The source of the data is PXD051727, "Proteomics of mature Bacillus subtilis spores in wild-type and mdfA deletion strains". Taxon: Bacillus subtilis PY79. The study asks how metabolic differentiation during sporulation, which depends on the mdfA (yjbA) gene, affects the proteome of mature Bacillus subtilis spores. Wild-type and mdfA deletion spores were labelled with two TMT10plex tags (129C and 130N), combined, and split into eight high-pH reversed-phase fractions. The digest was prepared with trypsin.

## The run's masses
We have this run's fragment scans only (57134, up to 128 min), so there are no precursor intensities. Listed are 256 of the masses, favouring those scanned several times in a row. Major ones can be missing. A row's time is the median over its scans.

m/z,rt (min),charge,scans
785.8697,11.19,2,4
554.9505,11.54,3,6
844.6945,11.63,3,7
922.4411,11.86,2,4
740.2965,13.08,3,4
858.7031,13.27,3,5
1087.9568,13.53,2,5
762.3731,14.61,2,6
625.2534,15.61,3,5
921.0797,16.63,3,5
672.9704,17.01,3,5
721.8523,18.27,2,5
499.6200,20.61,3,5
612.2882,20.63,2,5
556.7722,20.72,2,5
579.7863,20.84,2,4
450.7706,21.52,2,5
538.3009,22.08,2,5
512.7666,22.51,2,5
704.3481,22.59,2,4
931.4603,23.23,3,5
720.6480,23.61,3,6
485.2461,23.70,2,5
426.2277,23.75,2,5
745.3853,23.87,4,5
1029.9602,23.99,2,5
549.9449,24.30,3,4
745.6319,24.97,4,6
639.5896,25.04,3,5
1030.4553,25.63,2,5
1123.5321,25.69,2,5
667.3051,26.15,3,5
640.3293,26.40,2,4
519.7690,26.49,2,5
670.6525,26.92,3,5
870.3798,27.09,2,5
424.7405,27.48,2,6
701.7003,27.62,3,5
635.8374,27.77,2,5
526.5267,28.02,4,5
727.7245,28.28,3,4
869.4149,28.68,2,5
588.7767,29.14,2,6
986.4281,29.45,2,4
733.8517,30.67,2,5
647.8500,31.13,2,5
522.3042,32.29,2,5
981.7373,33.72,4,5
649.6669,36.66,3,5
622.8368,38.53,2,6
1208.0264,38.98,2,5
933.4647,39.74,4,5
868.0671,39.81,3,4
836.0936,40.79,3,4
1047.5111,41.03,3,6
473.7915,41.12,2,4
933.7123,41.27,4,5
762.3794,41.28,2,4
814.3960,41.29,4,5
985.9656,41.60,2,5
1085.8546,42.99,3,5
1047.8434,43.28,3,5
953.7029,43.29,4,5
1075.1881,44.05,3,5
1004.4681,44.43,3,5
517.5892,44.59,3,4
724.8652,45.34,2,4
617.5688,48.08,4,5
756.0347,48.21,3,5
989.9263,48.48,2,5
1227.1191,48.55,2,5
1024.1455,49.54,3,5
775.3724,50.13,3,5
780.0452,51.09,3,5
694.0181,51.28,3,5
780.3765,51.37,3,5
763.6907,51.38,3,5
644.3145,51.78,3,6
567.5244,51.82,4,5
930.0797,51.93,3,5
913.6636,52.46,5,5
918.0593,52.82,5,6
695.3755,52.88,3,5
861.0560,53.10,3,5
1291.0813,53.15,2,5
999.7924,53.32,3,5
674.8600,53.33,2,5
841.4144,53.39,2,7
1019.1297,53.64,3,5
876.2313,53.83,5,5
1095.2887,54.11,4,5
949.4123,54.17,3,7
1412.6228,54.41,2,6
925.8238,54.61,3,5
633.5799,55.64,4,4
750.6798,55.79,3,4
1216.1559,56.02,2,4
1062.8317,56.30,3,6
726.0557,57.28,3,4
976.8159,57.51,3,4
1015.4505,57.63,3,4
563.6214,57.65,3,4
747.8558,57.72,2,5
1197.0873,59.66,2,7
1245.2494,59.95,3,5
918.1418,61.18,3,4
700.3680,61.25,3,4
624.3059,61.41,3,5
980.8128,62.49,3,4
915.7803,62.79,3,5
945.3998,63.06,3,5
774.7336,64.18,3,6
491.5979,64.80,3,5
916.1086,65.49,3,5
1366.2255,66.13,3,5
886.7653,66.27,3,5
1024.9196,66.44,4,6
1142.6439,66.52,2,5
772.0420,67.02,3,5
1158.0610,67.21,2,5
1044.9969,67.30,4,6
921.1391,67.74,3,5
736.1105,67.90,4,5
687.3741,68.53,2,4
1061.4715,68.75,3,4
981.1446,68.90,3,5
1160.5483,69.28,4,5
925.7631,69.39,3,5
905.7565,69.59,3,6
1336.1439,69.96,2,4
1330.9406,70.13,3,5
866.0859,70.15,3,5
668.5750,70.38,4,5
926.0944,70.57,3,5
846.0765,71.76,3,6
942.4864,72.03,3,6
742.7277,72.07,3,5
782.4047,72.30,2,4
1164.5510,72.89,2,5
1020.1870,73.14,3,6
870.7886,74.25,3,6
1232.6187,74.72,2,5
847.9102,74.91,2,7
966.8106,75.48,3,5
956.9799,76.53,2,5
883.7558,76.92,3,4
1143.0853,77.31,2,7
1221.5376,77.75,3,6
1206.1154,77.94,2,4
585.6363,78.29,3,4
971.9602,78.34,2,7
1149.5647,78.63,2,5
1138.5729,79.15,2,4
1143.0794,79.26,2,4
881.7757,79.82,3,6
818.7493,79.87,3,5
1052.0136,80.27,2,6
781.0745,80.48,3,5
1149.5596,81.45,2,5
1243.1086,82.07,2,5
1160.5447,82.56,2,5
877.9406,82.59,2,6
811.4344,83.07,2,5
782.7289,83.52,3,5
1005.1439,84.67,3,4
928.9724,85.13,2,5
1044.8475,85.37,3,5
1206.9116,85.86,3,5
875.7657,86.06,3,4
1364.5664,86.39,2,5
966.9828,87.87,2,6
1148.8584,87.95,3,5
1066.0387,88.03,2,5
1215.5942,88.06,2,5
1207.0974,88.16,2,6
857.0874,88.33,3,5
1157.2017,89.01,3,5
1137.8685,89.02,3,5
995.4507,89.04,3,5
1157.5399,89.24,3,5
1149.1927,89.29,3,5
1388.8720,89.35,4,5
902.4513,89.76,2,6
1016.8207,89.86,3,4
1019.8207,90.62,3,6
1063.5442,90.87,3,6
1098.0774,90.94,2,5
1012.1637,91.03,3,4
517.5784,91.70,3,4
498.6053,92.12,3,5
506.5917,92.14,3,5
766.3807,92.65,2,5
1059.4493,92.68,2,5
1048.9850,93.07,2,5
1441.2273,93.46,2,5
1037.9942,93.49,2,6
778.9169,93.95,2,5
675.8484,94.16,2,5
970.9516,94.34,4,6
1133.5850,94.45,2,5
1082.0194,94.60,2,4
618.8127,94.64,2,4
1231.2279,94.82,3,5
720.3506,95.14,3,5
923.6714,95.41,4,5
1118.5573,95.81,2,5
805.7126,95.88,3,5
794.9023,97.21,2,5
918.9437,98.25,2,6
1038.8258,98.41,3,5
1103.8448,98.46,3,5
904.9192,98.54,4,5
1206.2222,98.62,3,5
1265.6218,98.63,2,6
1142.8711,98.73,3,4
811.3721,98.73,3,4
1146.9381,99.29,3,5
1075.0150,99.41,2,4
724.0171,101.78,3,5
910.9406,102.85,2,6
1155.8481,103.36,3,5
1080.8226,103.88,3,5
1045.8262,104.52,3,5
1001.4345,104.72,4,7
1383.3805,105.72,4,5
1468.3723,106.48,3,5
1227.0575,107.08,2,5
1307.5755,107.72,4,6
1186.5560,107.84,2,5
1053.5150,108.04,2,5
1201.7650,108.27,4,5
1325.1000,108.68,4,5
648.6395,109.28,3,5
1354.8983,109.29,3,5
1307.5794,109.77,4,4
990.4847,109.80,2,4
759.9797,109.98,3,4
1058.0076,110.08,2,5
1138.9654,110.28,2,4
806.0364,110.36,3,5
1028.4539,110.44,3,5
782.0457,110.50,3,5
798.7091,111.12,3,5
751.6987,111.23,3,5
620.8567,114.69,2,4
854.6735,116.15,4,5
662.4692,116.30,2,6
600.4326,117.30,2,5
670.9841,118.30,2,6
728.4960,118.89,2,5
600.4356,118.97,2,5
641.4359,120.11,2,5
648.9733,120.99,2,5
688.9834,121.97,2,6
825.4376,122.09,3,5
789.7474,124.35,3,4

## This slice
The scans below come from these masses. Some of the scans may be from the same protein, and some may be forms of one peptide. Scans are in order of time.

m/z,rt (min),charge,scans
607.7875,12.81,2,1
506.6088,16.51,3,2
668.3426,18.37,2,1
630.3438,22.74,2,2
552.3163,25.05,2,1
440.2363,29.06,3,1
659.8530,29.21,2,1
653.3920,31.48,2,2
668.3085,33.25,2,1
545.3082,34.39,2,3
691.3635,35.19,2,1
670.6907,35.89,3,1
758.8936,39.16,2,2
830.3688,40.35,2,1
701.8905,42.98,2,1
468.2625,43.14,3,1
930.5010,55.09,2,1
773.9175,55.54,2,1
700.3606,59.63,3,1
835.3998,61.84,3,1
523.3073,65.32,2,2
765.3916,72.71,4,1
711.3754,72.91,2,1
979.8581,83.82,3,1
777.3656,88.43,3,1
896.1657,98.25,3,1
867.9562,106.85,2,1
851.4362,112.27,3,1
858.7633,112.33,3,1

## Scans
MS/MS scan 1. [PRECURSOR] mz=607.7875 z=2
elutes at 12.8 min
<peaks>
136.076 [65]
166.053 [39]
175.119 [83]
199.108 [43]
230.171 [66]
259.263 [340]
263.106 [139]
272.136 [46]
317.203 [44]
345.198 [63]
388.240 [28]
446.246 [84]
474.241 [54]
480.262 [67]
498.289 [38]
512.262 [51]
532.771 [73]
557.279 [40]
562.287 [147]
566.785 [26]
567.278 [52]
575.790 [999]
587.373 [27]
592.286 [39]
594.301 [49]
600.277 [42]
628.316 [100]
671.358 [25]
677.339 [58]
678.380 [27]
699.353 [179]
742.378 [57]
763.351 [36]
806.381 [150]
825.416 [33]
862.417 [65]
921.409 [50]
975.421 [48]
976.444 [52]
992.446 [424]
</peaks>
What each peak is:
m/z 575.790: parent-CH4SO²⁺
m/z 699.353: b5-CH4SO
m/z 806.381: y7-CH4SO
m/z 628.316: b4-CH4SO
m/z 446.246: a2
m/z 175.119: y1
m/z 230.171: whole tag
m/z 136.076: Y immonium
m/z 862.417: b6-CH4SO
m/z 345.198: b1
m/z 677.339: y6-CH4SO
m/z 474.241: b2
m/z 594.301: y5
m/z 272.136: y2-NH3
m/z 317.203: a1
m/z 557.279: b3-CH4SO
m/z 763.351: b5
Peptide candidates: {"(tmt)-DEM(ox)AAYNR": 0.90}
Protein: Probable D-serine dehydratase (dsdA, P54555)

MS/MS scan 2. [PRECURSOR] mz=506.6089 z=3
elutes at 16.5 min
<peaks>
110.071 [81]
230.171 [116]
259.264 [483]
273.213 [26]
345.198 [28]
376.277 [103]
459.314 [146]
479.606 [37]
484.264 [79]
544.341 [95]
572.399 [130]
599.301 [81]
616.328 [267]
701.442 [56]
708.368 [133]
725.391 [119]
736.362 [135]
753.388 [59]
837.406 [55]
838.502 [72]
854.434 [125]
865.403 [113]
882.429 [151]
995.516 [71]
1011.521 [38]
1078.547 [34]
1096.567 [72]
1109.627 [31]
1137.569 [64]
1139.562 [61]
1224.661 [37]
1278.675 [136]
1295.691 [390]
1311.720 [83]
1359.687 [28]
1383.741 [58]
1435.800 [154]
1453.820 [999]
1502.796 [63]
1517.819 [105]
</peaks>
What each peak is:
m/z 616.328: b3
m/z 882.429: b5
m/z 459.314: y2-CH4SO
m/z 736.362: b4-NH3
m/z 572.399: y3-CH4SO
m/z 854.434: a5
m/z 725.391: a4
m/z 230.171: whole tag
m/z 865.403: b5-NH3
m/z 1517.819: parent
m/z 376.277: y1
m/z 110.071: H immonium
m/z 599.301: b3-NH3
m/z 838.502: y5-CH4SO
m/z 995.516: b6
m/z 753.388: b4
m/z 701.442: y4-CH4SO
m/z 1078.547: b7-CH4SO
m/z 1109.627: y7-CH4SO
m/z 345.198: b1
Peptide candidates: {"(tmt)-DRDHELM(ox)K(tmt)": 0.99}
Protein: Histidine--tRNA ligase (hisS, O32039)

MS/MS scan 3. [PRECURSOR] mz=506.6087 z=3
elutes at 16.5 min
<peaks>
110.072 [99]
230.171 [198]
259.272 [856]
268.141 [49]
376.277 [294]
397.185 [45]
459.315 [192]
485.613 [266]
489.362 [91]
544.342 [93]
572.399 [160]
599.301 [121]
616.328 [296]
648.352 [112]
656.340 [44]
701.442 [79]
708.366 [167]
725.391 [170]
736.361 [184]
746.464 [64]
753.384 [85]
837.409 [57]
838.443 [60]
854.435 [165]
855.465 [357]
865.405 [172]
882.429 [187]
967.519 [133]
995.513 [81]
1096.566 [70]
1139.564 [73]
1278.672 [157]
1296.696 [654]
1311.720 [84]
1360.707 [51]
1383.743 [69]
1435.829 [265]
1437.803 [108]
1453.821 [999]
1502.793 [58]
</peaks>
Same precursor as scan 2 and at about the same time. Shared peaks include that scan's b3, b4, b5, b6 and y1.
What each peak is:
m/z 616.328: b3
m/z 376.277: y1
m/z 230.171: whole tag
m/z 459.315: y2-CH4SO
m/z 882.429: b5
m/z 736.361: b4-NH3
m/z 865.405: b5-NH3
m/z 725.391: a4
m/z 854.435: a5
m/z 572.399: y3-CH4SO
m/z 967.519: a6
m/z 599.301: b3-NH3
m/z 110.072: H immonium
m/z 753.384: b4
m/z 995.513: b6
m/z 701.442: y4-CH4SO
Peptide candidates: {"(tmt)-DRDHELM(ox)K(tmt)": 0.99}
Protein: Histidine--tRNA ligase (hisS, O32039)

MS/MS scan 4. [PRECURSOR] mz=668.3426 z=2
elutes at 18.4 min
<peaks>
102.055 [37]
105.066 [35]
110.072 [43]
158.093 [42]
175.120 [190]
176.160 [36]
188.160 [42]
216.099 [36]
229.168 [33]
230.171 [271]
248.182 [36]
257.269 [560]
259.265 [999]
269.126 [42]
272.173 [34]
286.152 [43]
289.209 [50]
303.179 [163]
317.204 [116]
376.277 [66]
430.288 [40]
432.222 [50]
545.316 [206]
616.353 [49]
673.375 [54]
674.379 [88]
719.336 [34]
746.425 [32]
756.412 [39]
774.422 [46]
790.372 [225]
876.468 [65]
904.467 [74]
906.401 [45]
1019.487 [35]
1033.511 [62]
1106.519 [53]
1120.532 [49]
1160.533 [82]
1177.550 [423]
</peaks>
What each peak is:
m/z 230.171: whole tag
m/z 790.372: y7
m/z 545.316: b3
m/z 175.120: y1
m/z 303.179: y2
m/z 317.204: b1
m/z 674.379: b5 iso1
m/z 673.375: b5
m/z 289.209: a1
m/z 432.222: y3
m/z 616.353: b4
m/z 774.422: b6
m/z 286.152: y2-NH3
m/z 158.093: y1-NH3
m/z 430.288: b2
m/z 756.412: b6-H2O
m/z 102.055: E immonium
m/z 719.336: y6
m/z 746.425: a6
Peptide candidates: {"(tmt)-SIDAGTEEQR at M+1": 0.99}
Protein: Histidinol dehydrogenase (hisD, O34651)

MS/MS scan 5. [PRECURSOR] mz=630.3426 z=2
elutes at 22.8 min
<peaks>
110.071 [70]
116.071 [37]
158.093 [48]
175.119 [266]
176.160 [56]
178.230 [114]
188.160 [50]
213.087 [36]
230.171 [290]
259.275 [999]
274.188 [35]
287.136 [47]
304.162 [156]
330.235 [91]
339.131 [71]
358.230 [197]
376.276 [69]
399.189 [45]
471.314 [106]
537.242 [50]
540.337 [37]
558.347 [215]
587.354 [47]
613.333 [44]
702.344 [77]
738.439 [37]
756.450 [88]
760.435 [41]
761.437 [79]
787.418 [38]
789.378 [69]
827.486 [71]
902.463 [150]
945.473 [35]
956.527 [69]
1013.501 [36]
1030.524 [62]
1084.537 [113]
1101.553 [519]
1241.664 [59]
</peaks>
What each peak is:
m/z 230.171: whole tag
m/z 175.119: y1
m/z 558.347: b3
m/z 358.230: b1
m/z 304.162: y2
m/z 902.463: y8
m/z 471.314: b2
m/z 330.235: a1
m/z 756.450: b5
m/z 702.344: y6
m/z 827.486: b6
m/z 956.527: b7
m/z 789.378: y7
m/z 158.093: y1-NH3
m/z 287.136: y2-NH3
m/z 399.189: int. PTAE
m/z 540.337: b3-H2O
m/z 738.439: b5-H2O
Peptide candidates: {"(tmt)-QLSPTAEER": 0.99}
Protein: Dihydrolipoyllysine-residue acetyltransferase component of acetoin cleaving system (acoC, O31550)

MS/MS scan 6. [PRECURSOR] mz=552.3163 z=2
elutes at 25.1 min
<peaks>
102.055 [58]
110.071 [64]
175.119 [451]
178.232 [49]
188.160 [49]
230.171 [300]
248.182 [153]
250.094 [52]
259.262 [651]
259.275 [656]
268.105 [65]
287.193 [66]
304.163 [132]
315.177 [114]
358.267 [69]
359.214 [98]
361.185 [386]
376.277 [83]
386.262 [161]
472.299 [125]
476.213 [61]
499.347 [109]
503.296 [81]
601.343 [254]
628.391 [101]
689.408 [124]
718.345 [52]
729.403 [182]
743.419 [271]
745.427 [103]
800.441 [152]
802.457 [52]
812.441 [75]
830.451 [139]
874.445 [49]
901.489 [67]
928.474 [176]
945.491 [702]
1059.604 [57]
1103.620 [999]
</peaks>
What each peak is:
m/z 175.119: y1
m/z 230.171: whole tag
m/z 601.343: b3
m/z 729.403: b4
m/z 830.451: b5
m/z 472.299: b2
m/z 745.427: y6
m/z 359.214: b1
m/z 503.296: y4
m/z 812.441: b5-H2O
m/z 102.055: E immonium
m/z 802.457: a5
Peptide candidates: {"(tmt)-ELEQTVR": 0.99}
Protein: Heptaprenyl diphosphate synthase component 2 (hepT, P31114)

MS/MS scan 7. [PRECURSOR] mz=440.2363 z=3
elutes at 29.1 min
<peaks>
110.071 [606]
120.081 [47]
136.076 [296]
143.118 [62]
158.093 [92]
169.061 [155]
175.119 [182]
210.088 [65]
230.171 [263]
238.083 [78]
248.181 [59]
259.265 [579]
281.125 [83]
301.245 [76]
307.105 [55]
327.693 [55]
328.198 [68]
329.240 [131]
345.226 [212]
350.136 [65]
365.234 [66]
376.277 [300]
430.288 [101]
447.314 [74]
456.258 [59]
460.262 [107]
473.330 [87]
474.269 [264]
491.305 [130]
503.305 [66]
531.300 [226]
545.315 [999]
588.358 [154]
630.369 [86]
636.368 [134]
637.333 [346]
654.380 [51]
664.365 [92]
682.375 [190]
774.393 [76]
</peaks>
What each peak is:
m/z 545.315: b3
m/z 110.071: H immonium
m/z 637.333: y5
m/z 136.076: Y immonium
m/z 474.269: y4
m/z 230.171: whole tag
m/z 345.226: y3
m/z 682.375: b4
m/z 175.119: y1
m/z 329.240: b1
m/z 430.288: b2
m/z 664.365: b4-H2O
m/z 158.093: y1-NH3
m/z 774.393: y6
m/z 301.245: a1
m/z 328.198: y3-NH3
m/z 350.136: int. YEG
m/z 456.258: y4-H2O
m/z 654.380: a4
Peptide candidates: {"(tmt)-VTDHYEGLR": 0.99}
Protein: Leucine--tRNA ligase (leuS, P36430)

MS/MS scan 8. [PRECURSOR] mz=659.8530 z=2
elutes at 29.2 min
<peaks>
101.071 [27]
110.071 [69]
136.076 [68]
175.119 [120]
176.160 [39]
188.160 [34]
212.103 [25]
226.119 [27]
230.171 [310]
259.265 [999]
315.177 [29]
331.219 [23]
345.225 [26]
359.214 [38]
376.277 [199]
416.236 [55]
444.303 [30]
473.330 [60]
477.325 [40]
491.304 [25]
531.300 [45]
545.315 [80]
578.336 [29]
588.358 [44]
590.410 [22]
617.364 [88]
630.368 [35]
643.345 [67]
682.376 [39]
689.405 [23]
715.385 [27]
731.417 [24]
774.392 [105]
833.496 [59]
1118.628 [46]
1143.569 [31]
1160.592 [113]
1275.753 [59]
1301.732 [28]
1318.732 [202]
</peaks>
The same neutral mass as scan 7, at another charge and at about the same time. The peaks in common include scan 7's b3, b4, y1, y3 and y6.
What each peak is:
m/z 230.171: whole tag
m/z 175.119: y1
m/z 774.392: y6
m/z 545.315: b3
m/z 110.071: H immonium
m/z 136.076: Y immonium
m/z 682.376: b4
m/z 345.225: y3
Peptide candidates: {"(tmt)-VTDHYEGLR": 0.90}
Protein: Leucine--tRNA ligase (leuS, P36430)
Probable second peptide in the scan: (tmt)-ETAVTPDK(tmt) (2+, m/z 659.88): y1 376.277, y2 491.304, b3 531.300, y3 588.358, b4 630.368, y4 689.405, b5 731.417

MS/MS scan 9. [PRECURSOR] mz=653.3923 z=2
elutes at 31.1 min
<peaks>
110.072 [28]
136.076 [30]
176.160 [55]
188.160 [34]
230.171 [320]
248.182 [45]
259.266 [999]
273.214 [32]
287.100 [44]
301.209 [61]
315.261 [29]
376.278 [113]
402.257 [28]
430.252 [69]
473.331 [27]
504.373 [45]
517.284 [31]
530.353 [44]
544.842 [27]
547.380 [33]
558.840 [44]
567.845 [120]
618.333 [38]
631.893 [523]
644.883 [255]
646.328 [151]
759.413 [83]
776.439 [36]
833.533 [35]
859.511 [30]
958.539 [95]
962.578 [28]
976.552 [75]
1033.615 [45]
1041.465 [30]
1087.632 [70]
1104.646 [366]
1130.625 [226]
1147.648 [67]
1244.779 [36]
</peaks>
What each peak is: nothing assigned
Peptide candidates: no peptide assigned

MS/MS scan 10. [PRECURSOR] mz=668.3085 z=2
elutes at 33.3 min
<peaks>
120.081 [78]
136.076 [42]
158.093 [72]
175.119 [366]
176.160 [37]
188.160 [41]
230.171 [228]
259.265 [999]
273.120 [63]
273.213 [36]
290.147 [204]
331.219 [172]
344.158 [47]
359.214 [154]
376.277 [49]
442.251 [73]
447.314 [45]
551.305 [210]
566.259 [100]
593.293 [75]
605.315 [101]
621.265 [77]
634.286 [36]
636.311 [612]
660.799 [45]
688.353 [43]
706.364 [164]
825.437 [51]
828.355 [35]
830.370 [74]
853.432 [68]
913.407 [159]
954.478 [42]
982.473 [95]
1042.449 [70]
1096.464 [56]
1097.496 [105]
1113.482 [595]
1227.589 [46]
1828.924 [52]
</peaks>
What each peak is:
m/z 636.311: parent-CH4SO²⁺
m/z 175.119: y1
m/z 230.171: whole tag
m/z 290.147: y2
m/z 331.219: a1
m/z 706.364: b4-CH4SO
m/z 913.407: y7-CH4SO
m/z 359.214: b1
m/z 1097.496: b7-CH4SO
m/z 605.315: b3-CH4SO
m/z 566.259: y4
m/z 982.473: b6-CH4SO
m/z 120.081: F immonium
m/z 830.370: y6
m/z 442.251: b2-CH4SO
m/z 158.093: y1-NH3
m/z 853.432: b5-CH4SO
m/z 273.120: y2-NH3
m/z 136.076: Y immonium
Peptide candidates: {"(tmt)-EM(ox)YTFEDR": 0.99}
Protein: Histidine--tRNA ligase (hisS, O32039)

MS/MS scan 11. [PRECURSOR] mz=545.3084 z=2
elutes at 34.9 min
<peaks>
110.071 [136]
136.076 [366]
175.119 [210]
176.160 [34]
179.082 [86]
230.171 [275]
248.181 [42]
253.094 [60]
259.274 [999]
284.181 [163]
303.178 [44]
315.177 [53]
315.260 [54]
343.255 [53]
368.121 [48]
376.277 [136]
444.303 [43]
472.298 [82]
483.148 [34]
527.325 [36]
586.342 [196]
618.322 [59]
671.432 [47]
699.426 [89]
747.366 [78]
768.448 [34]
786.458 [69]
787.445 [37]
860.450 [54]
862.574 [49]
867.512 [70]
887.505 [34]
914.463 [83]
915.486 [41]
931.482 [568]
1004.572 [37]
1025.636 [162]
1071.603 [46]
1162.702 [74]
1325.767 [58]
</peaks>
What each peak is:
m/z 230.171: whole tag
m/z 175.119: y1
m/z 586.342: b3
m/z 699.426: b4
m/z 472.298: b2
m/z 747.366: y6
m/z 786.458: b5
m/z 618.322: y5
m/z 315.260: a1
m/z 343.255: b1
m/z 671.432: a4
m/z 444.303: a2
m/z 768.448: b5-H2O
Peptide candidates: {"(tmt)-LENLSER": 0.99}
Protein: Anti-sigma-B factor antagonist (rsbV, P17903)

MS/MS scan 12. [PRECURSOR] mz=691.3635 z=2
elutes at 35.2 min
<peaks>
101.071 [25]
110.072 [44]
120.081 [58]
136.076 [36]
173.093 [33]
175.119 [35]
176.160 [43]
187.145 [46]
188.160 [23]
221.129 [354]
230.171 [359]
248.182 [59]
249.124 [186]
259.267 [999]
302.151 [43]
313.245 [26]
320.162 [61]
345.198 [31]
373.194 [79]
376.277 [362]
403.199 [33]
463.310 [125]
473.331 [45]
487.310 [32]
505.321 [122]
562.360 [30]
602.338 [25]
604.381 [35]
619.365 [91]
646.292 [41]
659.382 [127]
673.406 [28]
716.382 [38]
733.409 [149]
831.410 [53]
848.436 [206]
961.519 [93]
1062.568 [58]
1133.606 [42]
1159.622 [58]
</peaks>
What each peak is:
m/z 376.277: y1
m/z 230.171: whole tag
m/z 221.129: a2
m/z 848.436: y5
m/z 249.124: b2
m/z 733.409: y4
m/z 505.321: y2
m/z 961.519: y6
m/z 619.365: y3
m/z 320.162: b3
m/z 1062.568: y7
m/z 120.081: F immonium
m/z 831.410: y5-NH3
m/z 302.151: b3-H2O
m/z 1133.606: y8
m/z 716.382: y4-NH3
m/z 403.199: b4-H2O
m/z 173.093: int. AT
m/z 487.310: y2-H2O
m/z 602.338: y3-NH3
Peptide candidates: {"TFATLDNNEK(tmt)": 0.99}
Protein: Leucine--tRNA ligase (leuS, P36430)

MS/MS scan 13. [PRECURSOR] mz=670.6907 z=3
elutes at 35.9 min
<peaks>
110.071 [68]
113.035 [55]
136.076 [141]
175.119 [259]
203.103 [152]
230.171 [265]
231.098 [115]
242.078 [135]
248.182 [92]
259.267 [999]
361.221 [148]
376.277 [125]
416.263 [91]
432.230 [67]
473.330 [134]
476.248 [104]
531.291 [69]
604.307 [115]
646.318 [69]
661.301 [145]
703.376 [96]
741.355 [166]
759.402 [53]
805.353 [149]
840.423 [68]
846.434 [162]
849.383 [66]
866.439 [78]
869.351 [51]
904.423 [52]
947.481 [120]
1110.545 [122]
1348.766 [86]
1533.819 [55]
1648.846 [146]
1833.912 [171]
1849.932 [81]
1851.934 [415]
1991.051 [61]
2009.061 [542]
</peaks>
What each peak is:
m/z 2009.061: parent
m/z 230.171: whole tag
m/z 175.119: y1
m/z 361.221: y3
m/z 1648.846: b11
m/z 661.301: b4
m/z 476.248: y4
m/z 1348.766: y10
m/z 432.230: b2
m/z 849.383: b6
m/z 1533.819: b10
Peptide candidates: {"(tmt)-SDNDSTVIK(tmt)DDVSR at M+1": 0.90}
Protein: Sensor histidine kinase WalK (walK, Q45614)

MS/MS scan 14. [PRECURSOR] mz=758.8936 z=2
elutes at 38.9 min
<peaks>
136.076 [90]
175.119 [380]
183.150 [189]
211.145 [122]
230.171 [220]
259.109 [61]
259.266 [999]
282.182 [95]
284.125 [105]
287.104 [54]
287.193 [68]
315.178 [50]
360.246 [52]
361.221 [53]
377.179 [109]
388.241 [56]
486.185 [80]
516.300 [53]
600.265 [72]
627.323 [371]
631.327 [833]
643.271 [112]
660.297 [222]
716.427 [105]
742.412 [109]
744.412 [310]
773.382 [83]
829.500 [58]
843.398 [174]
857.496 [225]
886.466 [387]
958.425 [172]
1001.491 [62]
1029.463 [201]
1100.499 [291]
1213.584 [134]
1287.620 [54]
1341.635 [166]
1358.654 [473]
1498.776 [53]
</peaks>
What each peak is:
m/z 631.327: b4
m/z 886.466: y8
m/z 175.119: y1
m/z 744.412: b5
m/z 857.496: b6
m/z 660.297: y6
m/z 230.171: whole tag
m/z 183.150: int. LP-CO
m/z 1213.584: y11-NH3
m/z 211.145: int. LP
m/z 643.271: y6-NH3
m/z 377.179: y3
m/z 284.125: int. PGE
m/z 773.382: y7
m/z 486.185: int. PGESD
m/z 287.193: b1
m/z 1001.491: y9
m/z 829.500: a6
m/z 388.241: b2
m/z 516.300: b3
m/z 360.246: a2
Peptide candidates: {"(tmt)-GTQDILPGESDR": 0.99}
Protein: Histidine--tRNA ligase (hisS, O32039)

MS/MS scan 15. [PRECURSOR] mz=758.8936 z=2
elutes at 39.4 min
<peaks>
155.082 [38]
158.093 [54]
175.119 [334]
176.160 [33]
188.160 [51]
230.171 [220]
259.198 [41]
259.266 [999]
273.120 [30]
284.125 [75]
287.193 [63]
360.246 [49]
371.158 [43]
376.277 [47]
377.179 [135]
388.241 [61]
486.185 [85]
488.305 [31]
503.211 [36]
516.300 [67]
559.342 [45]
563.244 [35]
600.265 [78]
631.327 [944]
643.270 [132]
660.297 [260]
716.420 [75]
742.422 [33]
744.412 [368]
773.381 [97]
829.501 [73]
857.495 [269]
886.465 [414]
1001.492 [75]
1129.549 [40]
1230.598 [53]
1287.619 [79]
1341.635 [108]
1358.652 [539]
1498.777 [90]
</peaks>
Same precursor as scan 14. Shared peaks include scan 14's b5, b6, y1, y3, y6, y7, y8 and y9.
What each peak is:
m/z 631.327: b4
m/z 886.465: y8
m/z 744.412: b5
m/z 175.119: y1
m/z 857.495: b6
m/z 660.297: y6
m/z 230.171: whole tag
m/z 377.179: y3
m/z 643.270: y6-NH3
m/z 773.381: y7
m/z 486.185: int. PGESD
m/z 1001.492: y9
m/z 284.125: int. PGE
m/z 716.420: a5
m/z 829.501: a6
m/z 516.300: b3
m/z 287.193: b1
m/z 388.241: b2
m/z 158.093: y1-NH3
m/z 1230.598: y11
m/z 360.246: a2
m/z 371.158: int. PGES
m/z 259.198: a1
m/z 1129.549: y10
m/z 155.082: int. PG
m/z 563.244: y5
m/z 488.305: a3
m/z 273.120: y2-NH3
Peptide candidates: {"(tmt)-GTQDILPGESDR": 0.99}
Protein: Histidine--tRNA ligase (hisS, O32039)

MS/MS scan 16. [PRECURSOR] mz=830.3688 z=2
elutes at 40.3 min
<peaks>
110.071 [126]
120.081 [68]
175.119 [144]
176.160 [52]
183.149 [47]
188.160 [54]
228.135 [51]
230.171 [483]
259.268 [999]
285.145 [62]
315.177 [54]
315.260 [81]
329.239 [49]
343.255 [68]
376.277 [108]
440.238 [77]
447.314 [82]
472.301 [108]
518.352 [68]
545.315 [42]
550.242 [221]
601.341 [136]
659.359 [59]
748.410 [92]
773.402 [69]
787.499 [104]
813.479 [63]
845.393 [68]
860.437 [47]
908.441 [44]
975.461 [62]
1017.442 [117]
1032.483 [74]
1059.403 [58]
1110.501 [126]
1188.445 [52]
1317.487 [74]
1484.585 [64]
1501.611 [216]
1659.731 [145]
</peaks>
What each peak is:
m/z 230.171: whole tag
m/z 550.242: y4
m/z 1659.731: parent
m/z 175.119: y1
m/z 601.341: b3
m/z 1110.501: b7
m/z 472.301: b2
m/z 748.410: b4
m/z 315.260: a1
m/z 1317.487: y10
m/z 343.255: b1
m/z 120.081: F immonium
m/z 1059.403: y8
m/z 1188.445: y9
m/z 908.441: b5
Peptide candidates: {"(tmt)-IEEFC(cam)SDC(cam)QSR": 0.99}
Protein: Histidine--tRNA ligase (hisS, O32039)

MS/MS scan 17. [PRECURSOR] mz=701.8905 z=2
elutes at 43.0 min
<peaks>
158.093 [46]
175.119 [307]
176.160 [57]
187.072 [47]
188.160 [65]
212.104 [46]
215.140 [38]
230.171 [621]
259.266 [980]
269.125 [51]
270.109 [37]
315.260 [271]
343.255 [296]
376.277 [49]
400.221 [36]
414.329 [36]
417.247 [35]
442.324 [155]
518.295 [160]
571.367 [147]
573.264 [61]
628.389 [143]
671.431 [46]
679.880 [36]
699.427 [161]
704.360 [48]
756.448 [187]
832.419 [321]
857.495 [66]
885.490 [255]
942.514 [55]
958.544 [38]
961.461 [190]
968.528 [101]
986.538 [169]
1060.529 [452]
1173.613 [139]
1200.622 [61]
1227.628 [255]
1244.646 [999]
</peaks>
What each peak is:
m/z 230.171: whole tag
m/z 1060.529: y10
m/z 832.419: y8
m/z 175.119: y1
m/z 343.255: b1
m/z 315.260: a1
m/z 885.490: b7
m/z 961.461: y9
m/z 756.448: b6
m/z 986.538: b8
m/z 699.427: b5
m/z 518.295: y4
m/z 442.324: b2
m/z 571.367: b3
m/z 628.389: b4
m/z 968.528: b8-H2O
m/z 857.495: a7
m/z 704.360: y6
m/z 187.072: int. EG
m/z 671.431: a5
m/z 158.093: y1-NH3
m/z 958.544: a8
m/z 215.140: int. TL
m/z 414.329: a2
m/z 400.221: y3-NH3
m/z 417.247: y3
Peptide candidates: {"(tmt)-IVEGAGETLER": 0.99}
Protein: Leucine--tRNA ligase (leuS, P36430)

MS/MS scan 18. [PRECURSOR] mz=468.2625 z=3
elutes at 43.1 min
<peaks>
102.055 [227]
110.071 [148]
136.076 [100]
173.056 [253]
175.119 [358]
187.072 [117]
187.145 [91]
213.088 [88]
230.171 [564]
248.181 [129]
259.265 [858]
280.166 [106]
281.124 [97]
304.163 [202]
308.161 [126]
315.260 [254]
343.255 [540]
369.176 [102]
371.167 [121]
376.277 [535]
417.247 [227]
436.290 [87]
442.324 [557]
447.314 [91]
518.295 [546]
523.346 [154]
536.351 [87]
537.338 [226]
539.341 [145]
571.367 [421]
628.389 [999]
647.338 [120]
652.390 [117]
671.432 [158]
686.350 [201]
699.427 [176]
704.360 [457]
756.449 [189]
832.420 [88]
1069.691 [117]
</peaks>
Same neutral mass as scan 17, at another charge and at about the same time. The peaks in common include scan 17's b4, b5, b6, y1, y3, y4, y6 and y8.
What each peak is:
m/z 628.389: b4
m/z 230.171: whole tag
m/z 442.324: b2
m/z 518.295: y4
m/z 343.255: b1
m/z 704.360: y6
m/z 571.367: b3
m/z 175.119: y1
m/z 315.260: a1
m/z 417.247: y3
m/z 102.055: E immonium
m/z 304.163: y2
m/z 686.350: y6-H2O
m/z 756.449: b6
m/z 699.427: b5
m/z 671.432: a5
m/z 647.338: y5
m/z 187.072: int. EG
m/z 832.420: y8
Peptide candidates: {"(tmt)-IVEGAGETLER": 0.99}
Protein: Leucine--tRNA ligase (leuS, P36430)

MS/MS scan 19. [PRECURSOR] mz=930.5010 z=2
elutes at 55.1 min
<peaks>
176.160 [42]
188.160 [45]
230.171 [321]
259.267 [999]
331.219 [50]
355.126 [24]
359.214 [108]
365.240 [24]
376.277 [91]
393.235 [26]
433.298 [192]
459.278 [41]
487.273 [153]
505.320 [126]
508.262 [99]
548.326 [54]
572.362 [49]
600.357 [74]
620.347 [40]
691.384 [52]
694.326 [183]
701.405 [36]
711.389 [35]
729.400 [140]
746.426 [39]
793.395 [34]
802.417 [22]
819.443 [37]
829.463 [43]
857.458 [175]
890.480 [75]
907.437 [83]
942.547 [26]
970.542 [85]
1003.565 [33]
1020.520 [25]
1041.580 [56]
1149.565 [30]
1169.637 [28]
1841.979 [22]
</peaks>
What each peak is:
m/z 230.171: whole tag
m/z 857.458: b5
m/z 487.273: b2
m/z 729.400: b4
m/z 505.320: y2
m/z 359.214: b1
m/z 376.277: y1
m/z 970.542: b6
m/z 890.480: y6
m/z 600.357: b3
m/z 1041.580: b7
m/z 691.384: y4
m/z 331.219: a1
m/z 572.362: a3
m/z 829.463: a5
m/z 459.278: a2
m/z 620.347: y3
m/z 819.443: y5
m/z 701.405: a4
m/z 711.389: b4-H2O
m/z 1003.565: y7
m/z 1169.637: b8
m/z 942.547: a6
m/z 802.417: y5-NH3
Peptide candidates: {"(tmt)-EQLEQLAQADEK(tmt)": 0.90}
Protein: Leucine--tRNA ligase (leuS, P36430)

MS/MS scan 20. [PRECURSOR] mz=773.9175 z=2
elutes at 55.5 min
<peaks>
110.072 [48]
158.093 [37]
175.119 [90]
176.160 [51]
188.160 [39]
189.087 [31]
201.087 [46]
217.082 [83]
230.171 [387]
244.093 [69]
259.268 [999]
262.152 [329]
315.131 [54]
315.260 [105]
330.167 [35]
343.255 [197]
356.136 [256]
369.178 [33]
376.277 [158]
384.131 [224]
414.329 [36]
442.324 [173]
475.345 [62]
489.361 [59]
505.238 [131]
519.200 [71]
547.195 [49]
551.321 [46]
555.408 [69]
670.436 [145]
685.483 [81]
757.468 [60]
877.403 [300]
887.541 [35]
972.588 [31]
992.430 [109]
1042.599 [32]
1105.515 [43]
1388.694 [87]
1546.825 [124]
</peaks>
What each peak is:
m/z 230.171: whole tag
m/z 262.152: y2
m/z 877.403: y8
m/z 343.255: b1
m/z 442.324: b2
m/z 670.436: b4
m/z 505.238: y4
m/z 1546.825: parent
m/z 992.430: y9
m/z 315.260: a1
m/z 175.119: y1
m/z 555.408: b3
m/z 757.468: b5
m/z 1105.515: y10
m/z 158.093: y1-NH3
m/z 414.329: a2
m/z 1042.599: b8
Peptide candidates: {"(tmt)-LVIN(deam)SLGDQDSR": 0.99}
Protein: Histidine--tRNA ligase (hisS, O32039)

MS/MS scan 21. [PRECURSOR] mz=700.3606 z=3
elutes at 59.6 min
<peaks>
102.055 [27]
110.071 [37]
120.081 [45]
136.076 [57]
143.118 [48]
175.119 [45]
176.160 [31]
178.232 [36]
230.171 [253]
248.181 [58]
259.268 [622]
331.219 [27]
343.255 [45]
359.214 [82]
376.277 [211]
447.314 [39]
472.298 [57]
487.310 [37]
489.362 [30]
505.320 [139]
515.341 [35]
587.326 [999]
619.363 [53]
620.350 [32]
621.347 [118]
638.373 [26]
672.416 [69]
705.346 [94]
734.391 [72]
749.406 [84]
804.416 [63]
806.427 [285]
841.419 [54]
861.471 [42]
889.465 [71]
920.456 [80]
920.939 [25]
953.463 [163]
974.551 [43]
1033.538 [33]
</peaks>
What each peak is:
m/z 806.427: b5
m/z 230.171: whole tag
m/z 376.277: y1
m/z 953.463: b6
m/z 505.320: y2
m/z 621.347: b3
m/z 749.406: b4
m/z 920.456: y6
m/z 734.391: y4
m/z 889.465: b6-CH4SO
m/z 136.076: Y immonium
m/z 343.255: b1
m/z 487.310: y2-H2O
m/z 1033.538: y7
m/z 620.350: y3
m/z 102.055: E immonium
Peptide candidates: {"(tmt)-LYN(deam)QGM(ox)ILGENN(deam)EK(tmt)": 0.55, "(tmt)-LYN(deam)QGM(ox)ILGEN(deam)NEK(tmt)": 0.40}
Protein: Leucine--tRNA ligase (leuS, P36430)

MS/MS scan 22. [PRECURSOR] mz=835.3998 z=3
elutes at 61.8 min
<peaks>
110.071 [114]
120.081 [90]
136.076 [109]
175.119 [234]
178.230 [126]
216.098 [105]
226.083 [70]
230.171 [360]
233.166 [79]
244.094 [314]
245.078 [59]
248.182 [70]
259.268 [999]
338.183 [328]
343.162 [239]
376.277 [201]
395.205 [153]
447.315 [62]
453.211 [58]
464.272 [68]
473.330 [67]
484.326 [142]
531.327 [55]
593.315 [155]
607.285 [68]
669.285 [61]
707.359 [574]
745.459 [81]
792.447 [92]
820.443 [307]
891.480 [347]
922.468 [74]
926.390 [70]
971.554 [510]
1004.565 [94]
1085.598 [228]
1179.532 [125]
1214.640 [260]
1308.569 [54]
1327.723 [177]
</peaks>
What each peak is:
m/z 707.359: b4
m/z 230.171: whole tag
m/z 891.480: b6
m/z 338.183: y2
m/z 820.443: b5
m/z 175.119: y1
m/z 593.315: b3
m/z 1179.532: y10-CH4SO
m/z 136.076: Y immonium
m/z 1004.565: b7
m/z 792.447: a5
m/z 926.390: y7
m/z 464.272: b2
m/z 669.285: y5
m/z 453.211: y3
m/z 1308.569: y11-CH4SO
Peptide candidates: {"(tmt)-YAENLALQEGM(ox)LQETDDYR": 0.99}
Protein: Probable D-serine dehydratase (dsdA, P54555)

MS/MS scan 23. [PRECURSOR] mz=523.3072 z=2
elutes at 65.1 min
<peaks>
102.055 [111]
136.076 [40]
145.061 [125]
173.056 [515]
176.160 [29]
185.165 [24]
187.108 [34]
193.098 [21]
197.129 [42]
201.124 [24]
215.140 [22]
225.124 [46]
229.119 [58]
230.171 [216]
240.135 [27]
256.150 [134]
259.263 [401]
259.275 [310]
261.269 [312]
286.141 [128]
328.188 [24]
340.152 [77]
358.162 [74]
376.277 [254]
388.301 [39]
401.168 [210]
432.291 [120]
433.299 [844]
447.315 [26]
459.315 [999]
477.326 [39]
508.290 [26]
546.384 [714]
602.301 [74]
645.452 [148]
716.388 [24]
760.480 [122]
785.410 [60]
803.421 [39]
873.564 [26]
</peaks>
What each peak is: nothing assigned
Peptide candidates: none found

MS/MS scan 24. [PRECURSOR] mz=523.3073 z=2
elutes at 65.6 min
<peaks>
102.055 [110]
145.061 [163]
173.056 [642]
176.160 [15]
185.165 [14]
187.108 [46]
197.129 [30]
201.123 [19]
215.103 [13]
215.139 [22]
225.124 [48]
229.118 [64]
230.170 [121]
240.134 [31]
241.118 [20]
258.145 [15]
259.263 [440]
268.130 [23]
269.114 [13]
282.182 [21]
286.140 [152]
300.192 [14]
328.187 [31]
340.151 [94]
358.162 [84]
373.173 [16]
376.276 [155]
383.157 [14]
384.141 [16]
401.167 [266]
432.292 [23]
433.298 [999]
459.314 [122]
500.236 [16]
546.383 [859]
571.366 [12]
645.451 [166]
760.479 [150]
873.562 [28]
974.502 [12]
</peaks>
What each peak is: nothing assigned
Peptide candidates: not identified

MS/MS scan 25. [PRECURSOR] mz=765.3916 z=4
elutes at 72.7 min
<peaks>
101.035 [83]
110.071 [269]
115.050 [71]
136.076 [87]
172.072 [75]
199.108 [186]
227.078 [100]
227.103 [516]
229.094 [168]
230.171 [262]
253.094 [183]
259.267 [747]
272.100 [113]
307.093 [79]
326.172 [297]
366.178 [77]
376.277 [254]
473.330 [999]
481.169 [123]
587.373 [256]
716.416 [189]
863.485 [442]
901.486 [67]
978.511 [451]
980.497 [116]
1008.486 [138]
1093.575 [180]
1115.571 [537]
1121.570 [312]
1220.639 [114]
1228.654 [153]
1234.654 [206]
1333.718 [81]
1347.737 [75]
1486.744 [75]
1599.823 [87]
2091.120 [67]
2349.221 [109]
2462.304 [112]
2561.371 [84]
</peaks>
What each peak is:
m/z 110.071: H immonium
m/z 230.171: whole tag
m/z 376.277: y1
m/z 1234.654: b9
m/z 136.076: Y immonium
m/z 901.486: b6
Peptide candidates: {"(tmt)-QALPFDVFSYENIM(ox)SSHLPC(cam)TK(tmt)": 0.25, "(tmt)-QALPFDVFSYENIMSSHLP(ox)C(cam)TK(tmt)": 0.15, "other": 0.60}
Protein: Uncharacterized protein (B4122_3128, A0AAP1DZR0), if the peptide is right

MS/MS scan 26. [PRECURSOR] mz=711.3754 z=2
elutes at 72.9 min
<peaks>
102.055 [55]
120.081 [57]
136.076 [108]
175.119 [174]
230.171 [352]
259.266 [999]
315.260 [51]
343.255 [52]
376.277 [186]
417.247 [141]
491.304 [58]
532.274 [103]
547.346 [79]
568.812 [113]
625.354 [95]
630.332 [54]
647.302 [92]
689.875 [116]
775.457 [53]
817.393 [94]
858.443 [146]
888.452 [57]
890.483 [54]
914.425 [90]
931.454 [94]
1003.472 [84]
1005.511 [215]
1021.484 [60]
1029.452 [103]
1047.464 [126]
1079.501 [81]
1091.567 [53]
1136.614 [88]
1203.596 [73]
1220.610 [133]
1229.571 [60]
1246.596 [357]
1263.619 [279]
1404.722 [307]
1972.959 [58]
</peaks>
What each peak is:
m/z 230.171: whole tag
m/z 1005.511: b7
m/z 175.119: y1
m/z 417.247: y3
m/z 532.274: y4
m/z 647.302: y5
m/z 1079.501: y9
m/z 547.346: b3
m/z 120.081: F immonium
m/z 102.055: E immonium
m/z 890.483: b6
m/z 775.457: b5
m/z 343.255: b1
m/z 315.260: a1
Peptide candidates: {"(tmt)-LGFLDDDIER": 0.99}
Protein: Uncharacterized protein YqaP (yqaP, P45913)

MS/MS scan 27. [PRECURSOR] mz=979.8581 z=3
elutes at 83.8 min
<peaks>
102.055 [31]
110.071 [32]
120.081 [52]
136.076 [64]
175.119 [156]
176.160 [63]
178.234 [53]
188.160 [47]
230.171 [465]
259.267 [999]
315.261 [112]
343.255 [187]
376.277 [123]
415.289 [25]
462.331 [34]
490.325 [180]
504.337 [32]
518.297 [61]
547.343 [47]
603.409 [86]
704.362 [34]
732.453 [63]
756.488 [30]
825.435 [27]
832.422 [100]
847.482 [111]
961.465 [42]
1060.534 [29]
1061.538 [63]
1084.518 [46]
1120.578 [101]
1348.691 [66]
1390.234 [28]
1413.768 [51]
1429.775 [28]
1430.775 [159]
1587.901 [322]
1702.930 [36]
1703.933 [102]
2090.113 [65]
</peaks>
What each peak is:
m/z 230.171: whole tag
m/z 1587.901: y13
m/z 343.255: b1
m/z 490.325: b2
m/z 175.119: y1
m/z 315.261: a1
m/z 847.482: b5
m/z 1703.933: y14 iso1
m/z 1120.578: b8
m/z 832.422: y8
m/z 603.409: b3
m/z 1348.691: b10
m/z 732.453: b4
m/z 1061.538: y10 iso1
m/z 518.297: y4
m/z 120.081: F immonium
m/z 961.465: y9
m/z 1702.930: y14
m/z 704.362: y6
m/z 462.331: a2
m/z 102.055: E immonium
m/z 1060.534: y10
m/z 415.289: int. GK(tmt)
Peptide candidates: {"(tmt)-LFIEDSGELN(deam)GK(tmt)IVEGAGETLER at M+2": 0.90}
Protein: Leucine--tRNA ligase (leuS, P36430)

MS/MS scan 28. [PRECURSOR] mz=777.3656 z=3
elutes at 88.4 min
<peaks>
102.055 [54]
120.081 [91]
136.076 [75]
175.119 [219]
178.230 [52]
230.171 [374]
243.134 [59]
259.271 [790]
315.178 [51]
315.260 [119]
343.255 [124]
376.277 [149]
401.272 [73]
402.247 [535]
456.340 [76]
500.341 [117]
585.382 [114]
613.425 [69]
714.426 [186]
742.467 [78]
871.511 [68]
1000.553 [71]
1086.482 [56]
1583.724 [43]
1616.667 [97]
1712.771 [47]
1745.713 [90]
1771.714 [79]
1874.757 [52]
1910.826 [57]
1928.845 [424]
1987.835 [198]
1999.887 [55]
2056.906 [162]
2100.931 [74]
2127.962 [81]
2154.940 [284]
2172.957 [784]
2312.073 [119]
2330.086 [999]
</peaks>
What each peak is: nothing assigned
Peptide candidates: no peptide assigned

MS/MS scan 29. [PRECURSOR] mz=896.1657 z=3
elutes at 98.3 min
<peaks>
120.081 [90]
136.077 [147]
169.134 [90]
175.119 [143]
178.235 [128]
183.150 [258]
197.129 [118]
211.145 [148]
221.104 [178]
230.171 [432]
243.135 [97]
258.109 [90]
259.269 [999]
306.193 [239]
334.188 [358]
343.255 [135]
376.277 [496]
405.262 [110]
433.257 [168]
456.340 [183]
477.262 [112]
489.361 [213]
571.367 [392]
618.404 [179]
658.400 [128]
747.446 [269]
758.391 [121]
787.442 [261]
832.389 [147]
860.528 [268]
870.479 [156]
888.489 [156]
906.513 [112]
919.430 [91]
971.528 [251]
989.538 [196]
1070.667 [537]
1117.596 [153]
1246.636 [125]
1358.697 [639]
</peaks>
What each peak is:
m/z 1070.667: y7
m/z 376.277: y1
m/z 230.171: whole tag
m/z 571.367: b3
m/z 747.446: y4
m/z 860.528: y5
m/z 787.442: b5
m/z 183.150: int. PI-CO
m/z 971.528: b7-H2O
m/z 489.361: y2
m/z 989.538: b7
m/z 456.340: b2
m/z 618.404: y3
m/z 888.489: b6
m/z 870.479: b6-H2O
m/z 1117.596: b8
m/z 211.145: int. PI
m/z 343.255: b1
m/z 658.400: b4
m/z 1246.636: b9
m/z 243.135: int. LE
m/z 258.109: int. QE
Peptide candidates: {"(tmt)-LIN(deam)SETTQEQLEPIIEEIK(tmt)": 0.99}
Protein: Heptaprenyl diphosphate synthase component 2 (hepT, P31114)

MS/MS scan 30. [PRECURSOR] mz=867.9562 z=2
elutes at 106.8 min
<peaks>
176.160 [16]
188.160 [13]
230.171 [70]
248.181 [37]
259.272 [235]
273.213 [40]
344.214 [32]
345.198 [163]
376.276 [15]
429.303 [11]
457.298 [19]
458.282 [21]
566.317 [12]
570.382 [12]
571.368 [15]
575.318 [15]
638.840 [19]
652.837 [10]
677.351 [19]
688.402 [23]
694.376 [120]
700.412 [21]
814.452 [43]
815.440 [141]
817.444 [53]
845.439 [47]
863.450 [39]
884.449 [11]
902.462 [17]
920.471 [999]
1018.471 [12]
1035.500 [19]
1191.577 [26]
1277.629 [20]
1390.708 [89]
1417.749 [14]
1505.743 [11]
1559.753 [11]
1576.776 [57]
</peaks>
What each peak is:
m/z 345.198: b1
m/z 1390.708: y9
m/z 230.171: whole tag
m/z 458.282: b2
m/z 1277.629: y8
m/z 376.276: y1
m/z 571.368: b3
Peptide candidates: {"(tmt)-DIIGYYEM(ox)EK(tmt)": 0.55, "other": 0.45}
Protein: Uncharacterized protein (SC09_contig8orf00139, A0A0D1K8N1), if the peptide is right

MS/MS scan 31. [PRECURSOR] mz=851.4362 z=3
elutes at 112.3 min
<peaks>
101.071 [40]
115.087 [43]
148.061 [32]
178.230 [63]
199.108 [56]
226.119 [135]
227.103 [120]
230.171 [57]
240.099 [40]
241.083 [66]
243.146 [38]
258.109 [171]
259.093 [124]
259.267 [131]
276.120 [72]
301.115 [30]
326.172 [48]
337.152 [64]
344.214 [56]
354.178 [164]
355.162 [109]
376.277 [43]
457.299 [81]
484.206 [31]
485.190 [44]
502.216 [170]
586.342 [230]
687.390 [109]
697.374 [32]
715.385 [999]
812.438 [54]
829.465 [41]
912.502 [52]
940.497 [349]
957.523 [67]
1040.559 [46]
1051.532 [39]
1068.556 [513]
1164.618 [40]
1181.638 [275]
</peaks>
What each peak is:
m/z 715.385: b4
m/z 1068.556: b7
m/z 940.497: b6
m/z 1181.638: b8
m/z 586.342: b3
m/z 258.109: y2-H2O
m/z 502.216: y4
m/z 354.178: int. PQQ
m/z 226.119: int. PQ
m/z 259.093: y2-NH3
m/z 227.103: int. EP
m/z 355.162: int. EPQ
m/z 687.390: a4
m/z 457.299: b2
m/z 276.120: y2
m/z 337.152: int. EPQ-H2O
m/z 230.171: whole tag
m/z 199.108: int. EP-CO
m/z 344.214: b1
m/z 812.438: b5
m/z 912.502: a6
m/z 1040.559: a7
m/z 485.190: y4-NH3
m/z 101.071: Q immonium
m/z 1164.618: b8-NH3
m/z 1051.532: b7-NH3
m/z 697.374: b4-H2O
m/z 148.061: y1
m/z 484.206: y4-H2O
m/z 301.115: int. ADN
Peptide candidates: {"(tmt)-NLEEPQQLLETLADNLPEQE": 0.99}
Protein: Uncharacterized protein YqaP (yqaP, P45913)

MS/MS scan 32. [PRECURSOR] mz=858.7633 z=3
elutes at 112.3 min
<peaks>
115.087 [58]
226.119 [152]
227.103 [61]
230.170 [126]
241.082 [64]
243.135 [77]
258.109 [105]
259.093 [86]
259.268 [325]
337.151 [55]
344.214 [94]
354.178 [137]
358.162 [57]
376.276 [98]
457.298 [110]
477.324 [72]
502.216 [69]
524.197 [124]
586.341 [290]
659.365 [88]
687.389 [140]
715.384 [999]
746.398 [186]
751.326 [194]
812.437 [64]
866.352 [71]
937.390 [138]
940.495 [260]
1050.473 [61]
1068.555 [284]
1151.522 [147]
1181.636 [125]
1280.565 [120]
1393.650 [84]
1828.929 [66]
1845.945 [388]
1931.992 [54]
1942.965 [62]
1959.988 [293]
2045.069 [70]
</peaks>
Compared with scan 31, this peptide measures about 21.98 Da heavier. Recurring here: scan 31's b1, b2, b3, b4, b5, b6, b7 and b8. Shifted by that mass: scan 31's y4 to 524.197.
What each peak is:
m/z 715.384: b4
m/z 586.341: b3
m/z 1068.555: b7
m/z 940.495: b6
m/z 751.326: y6
m/z 226.119: int. PQ
m/z 1151.522: y10
m/z 687.389: a4
m/z 937.390: y8
m/z 354.178: int. PQQ
m/z 230.170: whole tag
m/z 1181.636: b8
m/z 524.197: y4
m/z 1280.565: y11
m/z 457.298: b2
m/z 258.109: y2-H2O
m/z 344.214: b1
m/z 259.093: y2-NH3
m/z 1393.650: y12
m/z 243.135: int. LE
m/z 866.352: y7
m/z 812.437: b5
m/z 227.103: int. EP
m/z 1050.473: y9
Peptide candidates: {"(tmt)-NLEEPQQLLETLADNLPEQE and a sodium ion in place of a proton (+21.982 Da), position not fixed by the fragments": 0.90}
Protein: Uncharacterized protein YqaP (yqaP, P45913)

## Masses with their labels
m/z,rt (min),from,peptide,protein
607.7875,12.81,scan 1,(tmt)-DEM(ox)AAYNR,dsdA
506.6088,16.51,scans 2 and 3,(tmt)-DRDHELM(ox)K(tmt),hisS
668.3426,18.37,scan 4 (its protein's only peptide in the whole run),(tmt)-SIDAGTEEQR at M+1,hisD (rests on one peptide)
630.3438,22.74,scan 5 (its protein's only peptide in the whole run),(tmt)-QLSPTAEER,acoC (rests on one peptide)
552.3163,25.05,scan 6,(tmt)-ELEQTVR,hepT
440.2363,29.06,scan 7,(tmt)-VTDHYEGLR,leuS
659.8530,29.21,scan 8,(tmt)-VTDHYEGLR,leuS
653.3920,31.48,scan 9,unassigned,-
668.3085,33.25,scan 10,(tmt)-EM(ox)YTFEDR,hisS
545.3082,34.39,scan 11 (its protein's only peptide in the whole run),(tmt)-LENLSER,rsbV (rests on one peptide)
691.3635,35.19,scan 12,TFATLDNNEK(tmt),leuS
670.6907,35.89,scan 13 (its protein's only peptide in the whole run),(tmt)-SDNDSTVIK(tmt)DDVSR at M+1,walK (rests on one peptide)
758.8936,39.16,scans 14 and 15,(tmt)-GTQDILPGESDR,hisS
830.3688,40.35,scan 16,(tmt)-IEEFC(cam)SDC(cam)QSR,hisS
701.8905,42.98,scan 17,(tmt)-IVEGAGETLER,leuS
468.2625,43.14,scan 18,(tmt)-IVEGAGETLER,leuS
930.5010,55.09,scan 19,(tmt)-EQLEQLAQADEK(tmt),leuS
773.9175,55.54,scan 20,(tmt)-LVIN(deam)SLGDQDSR,hisS
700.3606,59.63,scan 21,(tmt)-LYN(deam)QGM(ox)ILGENN(deam)EK(tmt) (site uncertain),leuS
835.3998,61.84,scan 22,(tmt)-YAENLALQEGM(ox)LQETDDYR,dsdA
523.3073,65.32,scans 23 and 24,unassigned,-
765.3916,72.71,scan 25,(tmt)-QALPFDVFSYENIM(ox)SSHLPC(cam)TK(tmt) (only a guess),"Uncharacterized protein (A0AAP1DZR0), if the peptide is right"
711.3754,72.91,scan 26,(tmt)-LGFLDDDIER,yqaP
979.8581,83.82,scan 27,(tmt)-LFIEDSGELN(deam)GK(tmt)IVEGAGETLER at M+2,leuS
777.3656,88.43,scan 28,unassigned,-
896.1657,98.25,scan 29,(tmt)-LIN(deam)SETTQEQLEPIIEEIK(tmt),hepT
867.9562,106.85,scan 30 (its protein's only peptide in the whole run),(tmt)-DIIGYYEM(ox)EK(tmt) (uncertain),"Uncharacterized protein (A0A0D1K8N1), if the peptide is right (rests on one peptide)"
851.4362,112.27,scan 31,(tmt)-NLEEPQQLLETLADNLPEQE,yqaP
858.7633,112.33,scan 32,(tmt)-NLEEPQQLLETLADNLPEQE with a sodium ion in place of a proton (+21.982 Da); the site is not settled,yqaP

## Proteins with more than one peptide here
- Scans 1 and 22: 2 peptides of Probable D-serine dehydratase (dsdA, P54555). These scans cover residues 128-146 and 429-436 of its 448 residues.
- Scans 2, 3, 10, 14, 15, 16 and 20: 5 peptides of Histidine--tRNA ligase (hisS, O32039). These scans cover residues 8-19, 64-71, 162-173, 188-198 and 212-219 of its 424 residues.
- Scans 6 and 29: 2 peptides of Heptaprenyl diphosphate synthase component 2 (hepT, P31114). These scans cover residues 48-54 and 283-301 of its 348 residues.
- Scans 7, 8, 12, 17, 18, 19, 21 and 27: 6 peptides of Leucine--tRNA ligase (leuS, P36430). These scans cover residues 21-30, 563-576, 633-655, 664-672 and 767-778 of its 804 residues.
- Scans 26, 31 and 32: 2 peptides of Uncharacterized protein YqaP (yqaP, P45913). These scans cover residues 48-57 and 290-309 of its 309 residues.